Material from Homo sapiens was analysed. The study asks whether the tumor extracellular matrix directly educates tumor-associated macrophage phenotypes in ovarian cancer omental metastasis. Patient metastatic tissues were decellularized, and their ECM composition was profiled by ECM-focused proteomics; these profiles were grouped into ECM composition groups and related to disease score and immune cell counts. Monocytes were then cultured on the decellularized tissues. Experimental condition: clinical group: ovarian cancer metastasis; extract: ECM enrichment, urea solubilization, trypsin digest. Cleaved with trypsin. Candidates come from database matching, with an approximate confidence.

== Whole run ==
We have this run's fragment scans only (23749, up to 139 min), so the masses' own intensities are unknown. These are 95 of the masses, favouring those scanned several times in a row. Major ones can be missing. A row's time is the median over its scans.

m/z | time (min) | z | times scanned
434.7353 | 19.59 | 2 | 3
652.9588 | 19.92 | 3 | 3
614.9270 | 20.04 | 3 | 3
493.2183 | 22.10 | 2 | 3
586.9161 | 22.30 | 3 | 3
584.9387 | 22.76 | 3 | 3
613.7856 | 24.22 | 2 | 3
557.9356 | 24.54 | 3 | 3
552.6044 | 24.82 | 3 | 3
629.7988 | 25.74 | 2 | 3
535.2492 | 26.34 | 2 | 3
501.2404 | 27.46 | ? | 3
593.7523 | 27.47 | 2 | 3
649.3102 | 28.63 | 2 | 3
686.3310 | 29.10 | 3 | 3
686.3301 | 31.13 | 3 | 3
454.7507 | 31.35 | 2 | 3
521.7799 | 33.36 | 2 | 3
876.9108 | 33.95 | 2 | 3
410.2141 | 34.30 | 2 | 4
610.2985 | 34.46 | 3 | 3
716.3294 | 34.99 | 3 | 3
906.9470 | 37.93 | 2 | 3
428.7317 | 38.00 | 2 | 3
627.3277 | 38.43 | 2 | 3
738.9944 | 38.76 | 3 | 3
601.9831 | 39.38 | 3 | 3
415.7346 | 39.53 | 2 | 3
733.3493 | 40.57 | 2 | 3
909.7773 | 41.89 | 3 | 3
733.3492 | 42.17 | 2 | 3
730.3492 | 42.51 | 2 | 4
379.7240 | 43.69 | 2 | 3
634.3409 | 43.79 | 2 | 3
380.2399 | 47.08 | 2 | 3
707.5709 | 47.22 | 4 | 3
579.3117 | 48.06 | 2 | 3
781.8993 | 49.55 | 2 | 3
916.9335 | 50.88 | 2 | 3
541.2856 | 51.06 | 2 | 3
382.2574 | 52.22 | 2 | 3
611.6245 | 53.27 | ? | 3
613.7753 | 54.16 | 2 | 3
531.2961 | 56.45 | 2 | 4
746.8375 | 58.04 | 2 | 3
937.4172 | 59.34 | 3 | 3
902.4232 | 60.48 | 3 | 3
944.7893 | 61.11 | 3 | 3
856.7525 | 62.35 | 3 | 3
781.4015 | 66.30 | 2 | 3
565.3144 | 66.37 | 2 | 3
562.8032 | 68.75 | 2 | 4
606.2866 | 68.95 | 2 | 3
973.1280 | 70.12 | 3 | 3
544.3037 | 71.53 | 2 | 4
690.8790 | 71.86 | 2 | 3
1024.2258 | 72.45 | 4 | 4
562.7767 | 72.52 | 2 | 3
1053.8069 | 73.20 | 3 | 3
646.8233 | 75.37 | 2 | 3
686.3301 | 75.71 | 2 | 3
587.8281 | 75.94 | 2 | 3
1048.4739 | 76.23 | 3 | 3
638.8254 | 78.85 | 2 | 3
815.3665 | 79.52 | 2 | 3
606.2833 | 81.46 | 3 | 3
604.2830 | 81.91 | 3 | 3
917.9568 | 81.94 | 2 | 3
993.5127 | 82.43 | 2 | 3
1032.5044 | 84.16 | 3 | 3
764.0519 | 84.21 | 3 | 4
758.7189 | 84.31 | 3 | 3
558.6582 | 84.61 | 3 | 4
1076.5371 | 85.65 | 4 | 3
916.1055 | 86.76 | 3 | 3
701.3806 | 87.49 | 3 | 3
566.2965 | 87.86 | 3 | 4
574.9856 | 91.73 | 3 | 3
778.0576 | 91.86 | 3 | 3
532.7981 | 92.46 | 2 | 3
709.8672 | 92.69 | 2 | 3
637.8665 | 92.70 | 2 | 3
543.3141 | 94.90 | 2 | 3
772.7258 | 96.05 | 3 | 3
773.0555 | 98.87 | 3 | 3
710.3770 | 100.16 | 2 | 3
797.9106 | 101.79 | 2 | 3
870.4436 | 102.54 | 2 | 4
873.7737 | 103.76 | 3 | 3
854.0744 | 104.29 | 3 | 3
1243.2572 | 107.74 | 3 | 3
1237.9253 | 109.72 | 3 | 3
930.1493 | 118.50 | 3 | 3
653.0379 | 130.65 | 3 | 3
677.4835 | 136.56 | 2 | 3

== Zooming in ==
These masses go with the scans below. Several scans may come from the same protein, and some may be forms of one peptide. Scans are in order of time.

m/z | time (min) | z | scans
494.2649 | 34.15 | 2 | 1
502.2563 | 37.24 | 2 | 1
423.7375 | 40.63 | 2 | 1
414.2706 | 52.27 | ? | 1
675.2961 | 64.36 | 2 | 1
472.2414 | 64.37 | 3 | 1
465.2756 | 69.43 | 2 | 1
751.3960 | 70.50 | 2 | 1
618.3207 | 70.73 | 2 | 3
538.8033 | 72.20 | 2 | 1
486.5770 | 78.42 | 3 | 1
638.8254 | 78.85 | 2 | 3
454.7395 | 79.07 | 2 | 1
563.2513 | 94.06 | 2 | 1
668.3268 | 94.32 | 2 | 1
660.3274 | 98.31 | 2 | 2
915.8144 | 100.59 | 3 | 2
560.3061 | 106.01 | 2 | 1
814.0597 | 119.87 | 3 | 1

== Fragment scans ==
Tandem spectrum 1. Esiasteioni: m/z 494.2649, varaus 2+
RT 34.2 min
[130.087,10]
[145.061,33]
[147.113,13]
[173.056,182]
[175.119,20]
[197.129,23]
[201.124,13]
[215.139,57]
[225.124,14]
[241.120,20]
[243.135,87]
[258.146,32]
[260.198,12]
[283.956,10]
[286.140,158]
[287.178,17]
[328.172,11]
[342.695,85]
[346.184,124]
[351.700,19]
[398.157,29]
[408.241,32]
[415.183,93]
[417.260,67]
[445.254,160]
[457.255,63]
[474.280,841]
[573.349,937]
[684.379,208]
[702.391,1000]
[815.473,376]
Hits:
* [Carbamyl]-EIEVGGGRK (prob. 0.90)
Labelled peaks: 130.087: y1-NH3, 145.061: a1, 147.113: y1, 173.056: b1, 215.139: internal IE-CO, 225.124: internal IE-H2O, 243.135: internal IE, 258.146: a2, 286.140: b2, 287.178: y6^2, 328.172: internal GGGR, 342.695: y7-H2O^2, 351.700: y7^2, 408.241: y8^2, 415.183: b3, 417.260: y4, 457.255: y5-NH3, 474.280: y5, 573.349: y6, 684.379: y7-H2O, 702.391: y7, 815.473: y8

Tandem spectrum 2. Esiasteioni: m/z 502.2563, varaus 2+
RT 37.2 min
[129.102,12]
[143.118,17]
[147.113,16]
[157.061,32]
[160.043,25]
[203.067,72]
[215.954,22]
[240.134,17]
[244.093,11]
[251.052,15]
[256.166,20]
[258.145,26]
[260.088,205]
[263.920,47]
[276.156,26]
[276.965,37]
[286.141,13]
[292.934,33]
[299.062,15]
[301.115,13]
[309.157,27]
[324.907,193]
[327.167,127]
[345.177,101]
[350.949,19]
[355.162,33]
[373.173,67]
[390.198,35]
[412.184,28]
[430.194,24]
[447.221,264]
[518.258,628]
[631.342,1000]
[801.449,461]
Hits:
* SDGLLAGNEK (prob. 0.99)
Labelled peaks: 129.102: y1-H2O, 147.113: y1, 203.067: b2, 244.093: internal NE, 258.145: y2-H2O, 260.088: b3, 276.156: y2, 286.141: internal DGL, 301.115: internal GNE, 345.177: a4, 355.162: b4-H2O, 373.173: b4, 390.198: y3, 430.194: y4-NH3, 447.221: y4, 518.258: y5, 631.342: y6, 801.449: y8

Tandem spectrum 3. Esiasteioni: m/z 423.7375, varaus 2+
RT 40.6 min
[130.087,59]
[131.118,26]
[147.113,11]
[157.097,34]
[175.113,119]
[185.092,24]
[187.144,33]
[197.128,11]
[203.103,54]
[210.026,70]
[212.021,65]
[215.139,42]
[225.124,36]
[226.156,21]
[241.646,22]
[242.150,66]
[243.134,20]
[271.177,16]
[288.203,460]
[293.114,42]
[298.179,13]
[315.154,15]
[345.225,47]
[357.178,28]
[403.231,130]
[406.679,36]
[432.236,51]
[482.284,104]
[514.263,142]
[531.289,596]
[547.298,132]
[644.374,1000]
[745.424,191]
Hits:
* TTIQDLR (prob. 0.99)
Labelled peaks: 185.092: b2-H2O, 187.144: internal TI-CO, 197.128: internal TI-H2O, 203.103: b2, 215.139: internal TI, 242.150: internal IQ, 271.177: y2-NH3, 288.203: y2, 298.179: b3-H2O, 357.178: internal IQD, 403.231: y3, 514.263: y4-NH3, 531.289: y4, 644.374: y5, 745.424: y6

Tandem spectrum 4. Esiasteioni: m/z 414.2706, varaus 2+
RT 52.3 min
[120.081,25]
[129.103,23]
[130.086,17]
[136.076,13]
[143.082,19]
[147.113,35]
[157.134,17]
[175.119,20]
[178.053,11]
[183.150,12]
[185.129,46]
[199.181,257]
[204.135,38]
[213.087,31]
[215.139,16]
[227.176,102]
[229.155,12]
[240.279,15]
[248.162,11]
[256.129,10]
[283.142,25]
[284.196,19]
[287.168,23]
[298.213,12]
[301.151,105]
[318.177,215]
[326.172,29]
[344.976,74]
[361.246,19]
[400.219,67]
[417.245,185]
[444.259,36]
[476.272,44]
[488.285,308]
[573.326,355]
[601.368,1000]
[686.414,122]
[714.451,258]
Hits:
* ILLAVNGK (prob. 0.99)
Labelled peaks: 129.103: y1-H2O, 130.086: y1-NH3, 147.113: y1, 157.134: internal LA-CO, 185.129: internal LA, 199.181: a2, 204.135: y2, 227.176: b2, 284.196: internal LAV, 298.213: internal LLA, 301.151: y3-NH3, 318.177: y3, 400.219: y4-NH3, 417.245: y4, 488.285: y5, 601.368: y6, 714.451: y7

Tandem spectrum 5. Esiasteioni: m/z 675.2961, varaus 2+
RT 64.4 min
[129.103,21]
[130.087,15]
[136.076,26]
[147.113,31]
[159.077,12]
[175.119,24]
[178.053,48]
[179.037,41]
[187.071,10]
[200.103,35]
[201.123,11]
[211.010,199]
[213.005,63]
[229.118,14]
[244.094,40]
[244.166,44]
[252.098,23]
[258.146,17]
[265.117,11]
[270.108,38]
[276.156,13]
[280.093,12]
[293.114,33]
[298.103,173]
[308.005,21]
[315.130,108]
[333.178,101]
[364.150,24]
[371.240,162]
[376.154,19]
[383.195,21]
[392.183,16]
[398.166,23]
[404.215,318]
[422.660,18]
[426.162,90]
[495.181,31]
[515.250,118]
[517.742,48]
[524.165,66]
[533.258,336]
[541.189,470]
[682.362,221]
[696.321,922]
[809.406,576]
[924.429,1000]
Hits:
* [Gln->pyro-Glu]-QDAQDLYEAGEK (prob. 0.99)
Labelled peaks: 129.103: y1-H2O, 130.087: y1-NH3, 136.076: immonium Y, 147.113: y1, 159.077: internal DA-CO, 187.071: internal DA, 200.103: internal AQ, 201.123: internal DL-CO, 229.118: internal DL, 244.094: internal QD, 258.146: y2-H2O, 265.117: internal YE-CO, 270.108: a3, 276.156: y2, 280.093: b3-H2O, 293.114: internal YE, 298.103: b3, 315.130: internal DAQ, 333.178: y3, 364.150: internal YEA, 392.183: internal DLY, 398.166: a4, 404.215: y4, 426.162: b4, 515.250: y5-H2O, 517.742: y9-H2O^2, 524.165: b5-NH3, 533.258: y5, 541.189: b5, 696.321: y6, 809.406: y7, 924.429: y8

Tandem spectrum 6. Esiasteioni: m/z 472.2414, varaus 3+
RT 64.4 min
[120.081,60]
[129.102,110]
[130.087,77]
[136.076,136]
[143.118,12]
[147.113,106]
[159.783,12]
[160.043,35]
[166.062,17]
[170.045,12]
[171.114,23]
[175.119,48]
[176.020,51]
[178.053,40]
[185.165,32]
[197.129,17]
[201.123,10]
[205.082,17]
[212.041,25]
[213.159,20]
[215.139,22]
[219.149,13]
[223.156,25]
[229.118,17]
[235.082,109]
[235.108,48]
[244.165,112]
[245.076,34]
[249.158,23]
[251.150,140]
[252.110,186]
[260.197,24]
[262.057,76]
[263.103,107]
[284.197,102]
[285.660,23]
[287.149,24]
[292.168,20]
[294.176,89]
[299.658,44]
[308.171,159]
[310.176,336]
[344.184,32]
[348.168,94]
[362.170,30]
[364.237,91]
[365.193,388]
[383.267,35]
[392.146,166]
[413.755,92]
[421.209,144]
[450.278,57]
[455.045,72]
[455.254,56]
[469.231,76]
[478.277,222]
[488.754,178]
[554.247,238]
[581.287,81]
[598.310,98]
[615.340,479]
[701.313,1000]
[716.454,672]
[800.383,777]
Hits:
* NHLLHVFDEYK (prob. 0.99)
Labelled peaks: 120.081: immonium F, 129.102: y1-H2O, 130.087: y1-NH3, 136.076: immonium Y, 147.113: y1, 223.156: internal HL-CO, 235.082: b2-NH3, 235.108: internal FD-CO, 245.076: internal DE, 251.150: internal HL, 252.110: b2, 263.103: internal FD, 292.168: y2-H2O, 299.658: b5-NH3^2, 308.171: b5^2, 310.176: y2, 348.168: b3-NH3, 362.170: internal VFD, 364.237: internal HLL, 365.193: b3, 392.146: internal FDE, 421.209: y3-H2O, 478.277: b4, 488.754: b8^2, 554.247: y4, 598.310: b5-NH3, 615.340: b5, 701.313: y5, 800.383: y6

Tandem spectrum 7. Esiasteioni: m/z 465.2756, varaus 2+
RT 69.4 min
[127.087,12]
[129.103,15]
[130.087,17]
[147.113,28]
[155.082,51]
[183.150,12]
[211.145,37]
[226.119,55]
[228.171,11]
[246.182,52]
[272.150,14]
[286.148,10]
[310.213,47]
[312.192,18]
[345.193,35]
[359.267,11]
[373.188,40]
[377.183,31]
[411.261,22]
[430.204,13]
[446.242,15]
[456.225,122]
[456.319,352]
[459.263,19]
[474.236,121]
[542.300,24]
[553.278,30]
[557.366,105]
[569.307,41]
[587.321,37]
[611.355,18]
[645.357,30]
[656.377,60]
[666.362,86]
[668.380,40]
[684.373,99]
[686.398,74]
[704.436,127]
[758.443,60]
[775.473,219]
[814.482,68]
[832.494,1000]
Hits:
* PGAFTPLVK (prob. 0.99)
Labelled peaks: 127.087: a2, 129.103: y1-H2O, 130.087: y1-NH3, 147.113: y1, 155.082: b2, 183.150: internal PL-CO, 211.145: internal PL, 226.119: b3, 228.171: y2-H2O, 246.182: y2, 310.213: internal PLV, 312.192: internal TPL, 345.193: a4, 359.267: y3, 373.188: b4, 377.183: internal GAFT, 411.261: internal TPLV, 446.242: a5, 456.225: b5-H2O, 456.319: y4, 459.263: internal FTPL, 474.236: b5, 553.278: b6-H2O, 557.366: y5, 656.377: a7, 666.362: b7-H2O, 684.373: b7, 704.436: y6, 758.443: y7-NH3, 775.473: y7, 814.482: y8-H2O, 832.494: y8

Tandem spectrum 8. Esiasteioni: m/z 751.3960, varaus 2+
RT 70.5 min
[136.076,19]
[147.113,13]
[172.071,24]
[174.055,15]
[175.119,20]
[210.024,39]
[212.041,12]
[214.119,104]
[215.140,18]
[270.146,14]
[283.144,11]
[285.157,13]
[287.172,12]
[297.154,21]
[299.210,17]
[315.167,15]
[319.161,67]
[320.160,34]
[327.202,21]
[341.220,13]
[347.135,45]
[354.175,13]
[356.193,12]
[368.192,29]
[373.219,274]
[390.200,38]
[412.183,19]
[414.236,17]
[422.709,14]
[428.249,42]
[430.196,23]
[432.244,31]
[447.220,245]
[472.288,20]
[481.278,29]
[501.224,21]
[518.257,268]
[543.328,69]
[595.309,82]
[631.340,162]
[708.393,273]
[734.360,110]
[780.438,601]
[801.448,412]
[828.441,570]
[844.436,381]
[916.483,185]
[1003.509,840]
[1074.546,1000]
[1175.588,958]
Compared with scan 2, this peptide measures about 498.28 Da heavier. Recurring here: scan 2's y1, y3, y4, y5, y6 and y8.
Hits:
* GGVLTASDGLLAGNEK (prob. 0.99)
Labelled peaks: 147.113: y1, 172.071: internal GN, 214.119: b3, 215.140: internal LT, 299.210: a4, 327.202: b4, 356.193: internal LAGN, 390.200: y3, 428.249: b5, 430.196: y4-NH3, 447.220: y4, 481.278: b6-H2O, 501.224: y5-NH3, 518.257: y5, 631.340: y6, 801.448: y8, 916.483: y9, 1003.509: y10, 1074.546: y11, 1175.588: y12

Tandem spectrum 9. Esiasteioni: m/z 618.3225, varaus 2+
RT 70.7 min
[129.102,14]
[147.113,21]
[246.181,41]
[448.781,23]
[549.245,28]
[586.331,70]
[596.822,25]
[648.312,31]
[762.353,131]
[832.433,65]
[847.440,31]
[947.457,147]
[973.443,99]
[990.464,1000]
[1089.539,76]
Hits:
* [Carbamyl]-DRFSVNLDVK (prob. 0.70)
Labelled peaks: 129.102: y1-H2O, 147.113: y1, 246.181: y2, 549.245: b4, 648.312: b5, 762.353: b6, 973.443: b8-NH3, 990.464: b8, 1089.539: b9

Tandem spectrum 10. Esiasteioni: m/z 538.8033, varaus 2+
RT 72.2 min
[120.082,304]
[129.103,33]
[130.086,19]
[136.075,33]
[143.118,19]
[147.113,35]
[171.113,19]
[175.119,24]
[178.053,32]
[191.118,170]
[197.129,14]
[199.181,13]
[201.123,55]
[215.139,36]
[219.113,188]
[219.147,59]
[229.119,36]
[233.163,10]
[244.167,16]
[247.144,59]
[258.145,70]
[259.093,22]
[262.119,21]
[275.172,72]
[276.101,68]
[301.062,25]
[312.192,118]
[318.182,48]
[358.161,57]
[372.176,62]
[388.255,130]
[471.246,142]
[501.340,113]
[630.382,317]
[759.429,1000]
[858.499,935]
Hits:
* FAVEEIIQK (prob. 0.99)
Labelled peaks: 120.082: immonium F, 129.103: y1-H2O, 130.086: y1-NH3, 143.118: internal AV-CO, 147.113: y1, 171.113: internal AV, 191.118: a2, 201.123: internal VE-CO, 219.113: b2, 229.119: internal VE, 258.145: y2-NH3, 259.093: internal EE, 275.172: y2, 318.182: b3, 358.161: internal VEE, 372.176: internal EEI, 388.255: y3, 471.246: internal VEEI, 501.340: y4, 630.382: y5, 759.429: y6, 858.499: y7

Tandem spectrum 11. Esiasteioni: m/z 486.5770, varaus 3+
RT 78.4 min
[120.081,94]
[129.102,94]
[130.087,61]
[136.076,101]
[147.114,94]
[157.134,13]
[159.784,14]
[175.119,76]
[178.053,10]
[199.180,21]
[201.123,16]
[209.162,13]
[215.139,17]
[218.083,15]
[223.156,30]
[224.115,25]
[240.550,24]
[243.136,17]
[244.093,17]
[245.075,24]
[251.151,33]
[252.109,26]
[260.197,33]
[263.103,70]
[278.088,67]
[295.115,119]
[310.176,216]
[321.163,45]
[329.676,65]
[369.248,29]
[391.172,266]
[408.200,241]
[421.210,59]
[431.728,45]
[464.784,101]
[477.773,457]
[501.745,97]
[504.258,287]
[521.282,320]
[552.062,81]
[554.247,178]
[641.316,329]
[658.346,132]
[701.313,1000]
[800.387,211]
Relative to scan 6, this peptide measures about 43.01 Da heavier. The peaks in common include that scan's y1, y2, y4, y5 and y6. Moved by the same mass, divided by the ion's charge: scan 6's b2 to 295.115, b3 to 408.200, b4 to 521.282, b5 to 658.346, b5^2 to 329.676.
Hits:
* [Carbamyl]-NHLLHVFDEYK (prob. 0.90)
Labelled peaks: 120.081: immonium F, 129.102: y1-H2O, 130.087: y1-NH3, 136.076: immonium Y, 147.114: y1, 223.156: internal HL-CO, 245.075: internal DE, 251.151: internal HL, 263.103: internal FD, 278.088: b2-NH3, 295.115: b2, 310.176: y2, 321.163: b5-NH3^2, 329.676: b5^2, 391.172: b3-NH3, 408.200: b3, 421.210: y3-H2O, 501.745: b8-NH3^2, 504.258: b4-NH3, 521.282: b4, 554.247: y4, 641.316: b5-NH3, 658.346: b5, 701.313: y5, 800.387: y6

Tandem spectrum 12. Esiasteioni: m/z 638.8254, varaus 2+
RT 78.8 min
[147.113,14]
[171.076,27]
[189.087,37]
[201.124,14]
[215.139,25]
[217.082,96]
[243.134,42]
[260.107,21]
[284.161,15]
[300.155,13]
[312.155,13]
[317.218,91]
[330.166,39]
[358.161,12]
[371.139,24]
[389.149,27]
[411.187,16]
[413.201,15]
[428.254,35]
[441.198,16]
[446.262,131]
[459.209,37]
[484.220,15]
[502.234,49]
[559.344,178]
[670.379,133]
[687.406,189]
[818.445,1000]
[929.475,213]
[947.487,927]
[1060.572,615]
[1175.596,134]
Hits:
* TDLEMQIEGLK (prob. 0.99)
Labelled peaks: 147.113: y1, 189.087: a2, 215.139: internal LE-CO, 217.082: b2, 243.134: internal LE, 260.107: internal MQ, 300.155: internal IEG, 312.155: b3-H2O, 317.218: y3, 330.166: b3, 358.161: internal DLE, 371.139: internal EMQ-H2O, 389.149: internal EMQ, 428.254: y4-H2O, 441.198: b4-H2O, 446.262: y4, 459.209: b4, 502.234: internal LEMQ, 559.344: y5, 670.379: y6-NH3, 687.406: y6, 818.445: y7, 929.475: y8-H2O, 947.487: y8, 1060.572: y9, 1175.596: y10

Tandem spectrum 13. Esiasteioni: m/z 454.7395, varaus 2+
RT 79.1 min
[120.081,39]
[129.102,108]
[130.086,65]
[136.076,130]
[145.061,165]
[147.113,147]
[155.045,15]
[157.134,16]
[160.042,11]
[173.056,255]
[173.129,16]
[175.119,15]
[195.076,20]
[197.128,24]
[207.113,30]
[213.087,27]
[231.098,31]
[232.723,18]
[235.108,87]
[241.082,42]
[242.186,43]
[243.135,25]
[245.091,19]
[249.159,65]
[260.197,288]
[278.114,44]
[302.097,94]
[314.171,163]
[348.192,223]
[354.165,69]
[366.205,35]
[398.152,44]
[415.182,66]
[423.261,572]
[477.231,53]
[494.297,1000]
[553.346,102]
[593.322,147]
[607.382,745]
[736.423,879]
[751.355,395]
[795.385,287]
Hits:
* [Carbamyl]-EELAYLK (prob. 0.90)
Labelled peaks: 129.102: y1-H2O, 130.086: y1-NH3, 136.076: immonium Y, 145.061: a1, 147.113: y1, 173.056: b1, 207.113: internal AY-CO, 235.108: internal AY, 242.186: y2-H2O, 243.135: internal EL, 260.197: y2, 302.097: b2, 314.171: internal ELA, 348.192: internal LAY, 415.182: b3, 423.261: y3, 477.231: internal ELAY, 494.297: y4, 607.382: y5, 736.423: y6

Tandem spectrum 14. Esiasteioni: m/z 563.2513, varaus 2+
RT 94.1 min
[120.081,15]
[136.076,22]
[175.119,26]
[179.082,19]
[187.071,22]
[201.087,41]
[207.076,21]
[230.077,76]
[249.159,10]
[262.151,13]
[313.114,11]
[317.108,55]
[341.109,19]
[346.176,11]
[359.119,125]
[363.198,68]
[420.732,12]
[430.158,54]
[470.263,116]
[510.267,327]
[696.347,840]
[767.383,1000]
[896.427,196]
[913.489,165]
Hits:
* [Carbamyl]-DAEAWFTSR (prob. 0.85)
Labelled peaks: 120.081: immonium F, 175.119: y1, 201.087: internal AE, 230.077: b2, 262.151: y2, 341.109: b3-H2O, 346.176: y3-NH3, 359.119: b3, 363.198: y3, 430.158: b4, 510.267: y4, 696.347: y5, 767.383: y6, 896.427: y7

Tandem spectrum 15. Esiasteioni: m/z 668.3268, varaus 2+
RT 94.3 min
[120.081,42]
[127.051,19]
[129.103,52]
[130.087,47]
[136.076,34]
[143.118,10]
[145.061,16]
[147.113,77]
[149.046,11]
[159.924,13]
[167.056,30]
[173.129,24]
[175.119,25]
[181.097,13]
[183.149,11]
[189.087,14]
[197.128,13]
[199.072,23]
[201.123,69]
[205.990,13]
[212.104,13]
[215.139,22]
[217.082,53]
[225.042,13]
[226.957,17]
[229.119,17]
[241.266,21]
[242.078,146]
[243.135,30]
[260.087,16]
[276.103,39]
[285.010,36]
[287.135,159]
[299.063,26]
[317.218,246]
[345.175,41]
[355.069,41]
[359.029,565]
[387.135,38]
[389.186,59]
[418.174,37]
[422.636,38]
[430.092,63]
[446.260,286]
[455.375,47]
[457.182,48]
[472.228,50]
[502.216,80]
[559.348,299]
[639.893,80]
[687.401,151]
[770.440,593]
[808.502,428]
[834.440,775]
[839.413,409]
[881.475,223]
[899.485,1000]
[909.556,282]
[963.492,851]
Relative to scan 12, this peptide measures about 59.00 Da heavier. Shared peaks include scan 12's y1, y3, y4, y5 and y6.
Hits:
* [Carbamyl]-TDLEM[Oxidation]QIEGLK (prob. 0.85)
Labelled peaks: 129.103: y1-H2O, 130.087: y1-NH3, 145.061: b1, 147.113: y1, 242.078: b2-H2O, 260.087: b2, 317.218: y3, 345.175: a3, 389.186: internal M[Oxidation]QI, 446.260: y4, 502.216: b4, 559.348: y5, 687.401: y6, 770.440: y7-CH4SO, 834.440: y7, 899.485: y8-CH4SO, 963.492: y8

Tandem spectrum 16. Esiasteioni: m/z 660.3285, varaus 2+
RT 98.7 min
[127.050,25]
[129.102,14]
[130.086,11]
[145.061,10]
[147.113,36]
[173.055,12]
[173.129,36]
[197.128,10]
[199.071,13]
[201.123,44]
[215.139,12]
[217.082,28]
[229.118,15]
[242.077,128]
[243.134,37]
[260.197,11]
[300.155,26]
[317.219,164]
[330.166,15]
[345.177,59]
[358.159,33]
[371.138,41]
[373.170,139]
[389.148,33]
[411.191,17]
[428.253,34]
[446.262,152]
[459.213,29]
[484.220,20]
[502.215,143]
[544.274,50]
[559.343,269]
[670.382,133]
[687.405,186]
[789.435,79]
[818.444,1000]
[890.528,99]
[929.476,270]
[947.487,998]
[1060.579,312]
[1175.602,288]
Compared with scan 15, the neutral mass is about 16.00 Da lighter. The peaks in common include that scan's b1, b4, y1, y3, y4, y5 and y6. Moved by the same mass: scan 15's y7 to 818.444, y8 to 947.487.
Hits:
* [Carbamyl]-TDLEMQIEGLK (prob. 0.90)
Labelled peaks: 129.102: y1-H2O, 130.086: y1-NH3, 145.061: b1, 147.113: y1, 201.123: internal DL-CO, 215.139: internal LE-CO, 229.118: internal DL, 242.077: b2-H2O, 243.134: internal LE, 260.197: y2, 300.155: internal IEG, 317.219: y3, 345.177: a3, 358.159: internal DLE, 371.138: internal EMQ-H2O, 373.170: b3, 389.148: internal EMQ, 428.253: y4-H2O, 446.262: y4, 502.215: b4, 559.343: y5, 670.382: y6-NH3, 687.405: y6, 818.444: y7, 929.476: y8-H2O, 947.487: y8, 1060.579: y9, 1175.602: y10

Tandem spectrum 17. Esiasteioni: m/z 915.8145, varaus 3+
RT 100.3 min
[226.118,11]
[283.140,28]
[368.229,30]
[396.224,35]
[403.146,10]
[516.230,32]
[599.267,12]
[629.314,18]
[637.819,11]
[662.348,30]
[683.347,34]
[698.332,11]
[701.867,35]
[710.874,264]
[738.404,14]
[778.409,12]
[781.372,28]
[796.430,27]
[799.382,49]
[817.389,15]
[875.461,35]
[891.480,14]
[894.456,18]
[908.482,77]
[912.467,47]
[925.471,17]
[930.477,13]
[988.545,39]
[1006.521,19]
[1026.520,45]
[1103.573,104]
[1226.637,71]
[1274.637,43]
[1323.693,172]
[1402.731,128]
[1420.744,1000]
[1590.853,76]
Hits:
* IADTN[Deamidated]ITSIPQGLPPSLTELHLDGNK (prob. 0.85)
Labelled peaks: 226.118: internal PQ, 283.140: internal PQG, 396.224: internal IPQG, 403.146: internal ADTN[Deamidated], 516.230: b5, 629.314: b6, 662.348: y12^2, 683.347: y6, 701.867: y13-H2O^2, 710.874: y13^2, 796.430: y7, 799.382: b8-H2O, 817.389: b8, 908.482: y17^2, 912.467: b9-H2O, 925.471: y8, 930.477: b9, 1026.520: y9, 1226.637: y11, 1323.693: y12, 1402.731: y13-H2O, 1420.744: y13, 1590.853: y15

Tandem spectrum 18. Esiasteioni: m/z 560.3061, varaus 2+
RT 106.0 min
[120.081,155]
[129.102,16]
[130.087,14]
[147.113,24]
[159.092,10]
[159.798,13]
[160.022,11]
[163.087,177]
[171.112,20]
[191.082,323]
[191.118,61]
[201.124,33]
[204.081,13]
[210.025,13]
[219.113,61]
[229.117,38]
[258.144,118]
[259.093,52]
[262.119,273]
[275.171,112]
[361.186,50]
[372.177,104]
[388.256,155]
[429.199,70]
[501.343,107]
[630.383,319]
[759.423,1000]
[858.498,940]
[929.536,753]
Relative to scan 10, this peptide measures about 43.01 Da heavier. The peaks in common include scan 10's y1, y2, y3, y4, y5, y6 and y7. Moved by the same mass: scan 10's b2 to 262.119, b3 to 361.186.
Hits:
* [Carbamyl]-FAVEEIIQK (prob. 0.85)
Labelled peaks: 120.081: immonium F, 129.102: y1-H2O, 130.087: y1-NH3, 147.113: y1, 163.087: a1, 171.112: internal AV, 191.082: b1, 201.124: internal VE-CO, 229.117: internal VE, 258.144: y2-NH3, 259.093: internal EE, 262.119: b2, 275.171: y2, 361.186: b3, 372.177: internal EEI, 388.256: y3, 429.199: internal AVEE, 501.343: y4, 630.383: y5, 759.423: y6, 858.498: y7, 929.536: y8

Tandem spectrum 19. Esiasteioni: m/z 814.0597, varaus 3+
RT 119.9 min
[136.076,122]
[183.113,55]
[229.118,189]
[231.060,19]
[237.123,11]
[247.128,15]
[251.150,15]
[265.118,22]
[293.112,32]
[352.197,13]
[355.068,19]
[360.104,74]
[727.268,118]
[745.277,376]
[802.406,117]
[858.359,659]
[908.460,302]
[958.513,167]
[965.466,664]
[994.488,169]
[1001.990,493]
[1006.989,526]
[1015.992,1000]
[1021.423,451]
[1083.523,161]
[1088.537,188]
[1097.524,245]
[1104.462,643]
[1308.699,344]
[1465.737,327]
Hits:
* DDEFTHLYTLIVRPDNTYEV (prob. 0.99)
Labelled peaks: 136.076: immonium Y, 229.118: y2-H2O, 231.060: b2, 237.123: internal YT-CO, 247.128: y2, 251.150: internal HL, 265.118: internal YT, 293.112: internal YE, 352.197: internal THL, 360.104: b3, 727.268: b6-H2O, 745.277: b6, 802.406: b13^2, 858.359: b7, 965.466: b16^2, 1006.989: b17-H2O^2, 1015.992: b17^2, 1021.423: b8, 1097.524: b18^2, 1104.462: b9-H2O

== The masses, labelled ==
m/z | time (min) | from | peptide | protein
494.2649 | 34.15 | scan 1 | [Carbamyl]-EIEVGGGRK | RPS7
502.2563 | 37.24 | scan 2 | SDGLLAGNEK | KRT19 (or a close relative)
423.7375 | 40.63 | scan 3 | TTIQDLR | KRT19 (or a close relative)
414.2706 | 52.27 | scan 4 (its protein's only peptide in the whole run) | ILLAVNGK | PGRMC2 (rests on one peptide)
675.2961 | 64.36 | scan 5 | [Gln->pyro-Glu]-QDAQDLYEAGEK | ANXA4
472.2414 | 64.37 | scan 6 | NHLLHVFDEYK | ANXA4
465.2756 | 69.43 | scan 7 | PGAFTPLVK | DCN
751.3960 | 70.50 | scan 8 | GGVLTASDGLLAGNEK | KRT19 (or a close relative)
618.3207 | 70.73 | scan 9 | [Carbamyl]-DRFSVNLDVK (uncertain) | CRYAB, if the peptide is right
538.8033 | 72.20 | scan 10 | FAVEEIIQK | LXN
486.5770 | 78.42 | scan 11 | [Carbamyl]-NHLLHVFDEYK | ANXA4
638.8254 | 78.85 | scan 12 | TDLEMQIEGLK | KRT19 (or a close relative)
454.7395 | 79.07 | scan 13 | [Carbamyl]-EELAYLK | KRT19 (or a close relative)
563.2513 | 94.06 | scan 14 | [Carbamyl]-DAEAWFTSR | KRT19 (or a close relative)
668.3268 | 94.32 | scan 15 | [Carbamyl]-TDLEM[Oxidation]QIEGLK | KRT19 (or a close relative)
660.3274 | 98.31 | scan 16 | [Carbamyl]-TDLEMQIEGLK | KRT19 (or a close relative)
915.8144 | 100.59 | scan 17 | IADTN[Deamidated]ITSIPQGLPPSLTELHLDGNK | DCN
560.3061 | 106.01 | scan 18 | [Carbamyl]-FAVEEIIQK | LXN
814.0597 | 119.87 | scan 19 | DDEFTHLYTLIVRPDNTYEV | CALR

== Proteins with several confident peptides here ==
- Scans 2, 3, 8, 12, 13, 14, 15 and 16: 6 peptides of Keratin, type I cytoskeletal 19 (KRT19, P08727). These scans cover residues 66-81, 132-138, 198-215 and 266-274 of its 400 residues. 2 of the peptides could also come from a close relative.
- Scans 5, 6 and 11: 2 peptides of Annexin A4 (ANXA4, P09525). These scans cover residues 173-184 and 203-213 of its 319 residues.
- Scans 7 and 17: 2 peptides of Decorin (DCN, P07585). These scans cover residues 122-130 and 207-232 of its 359 residues.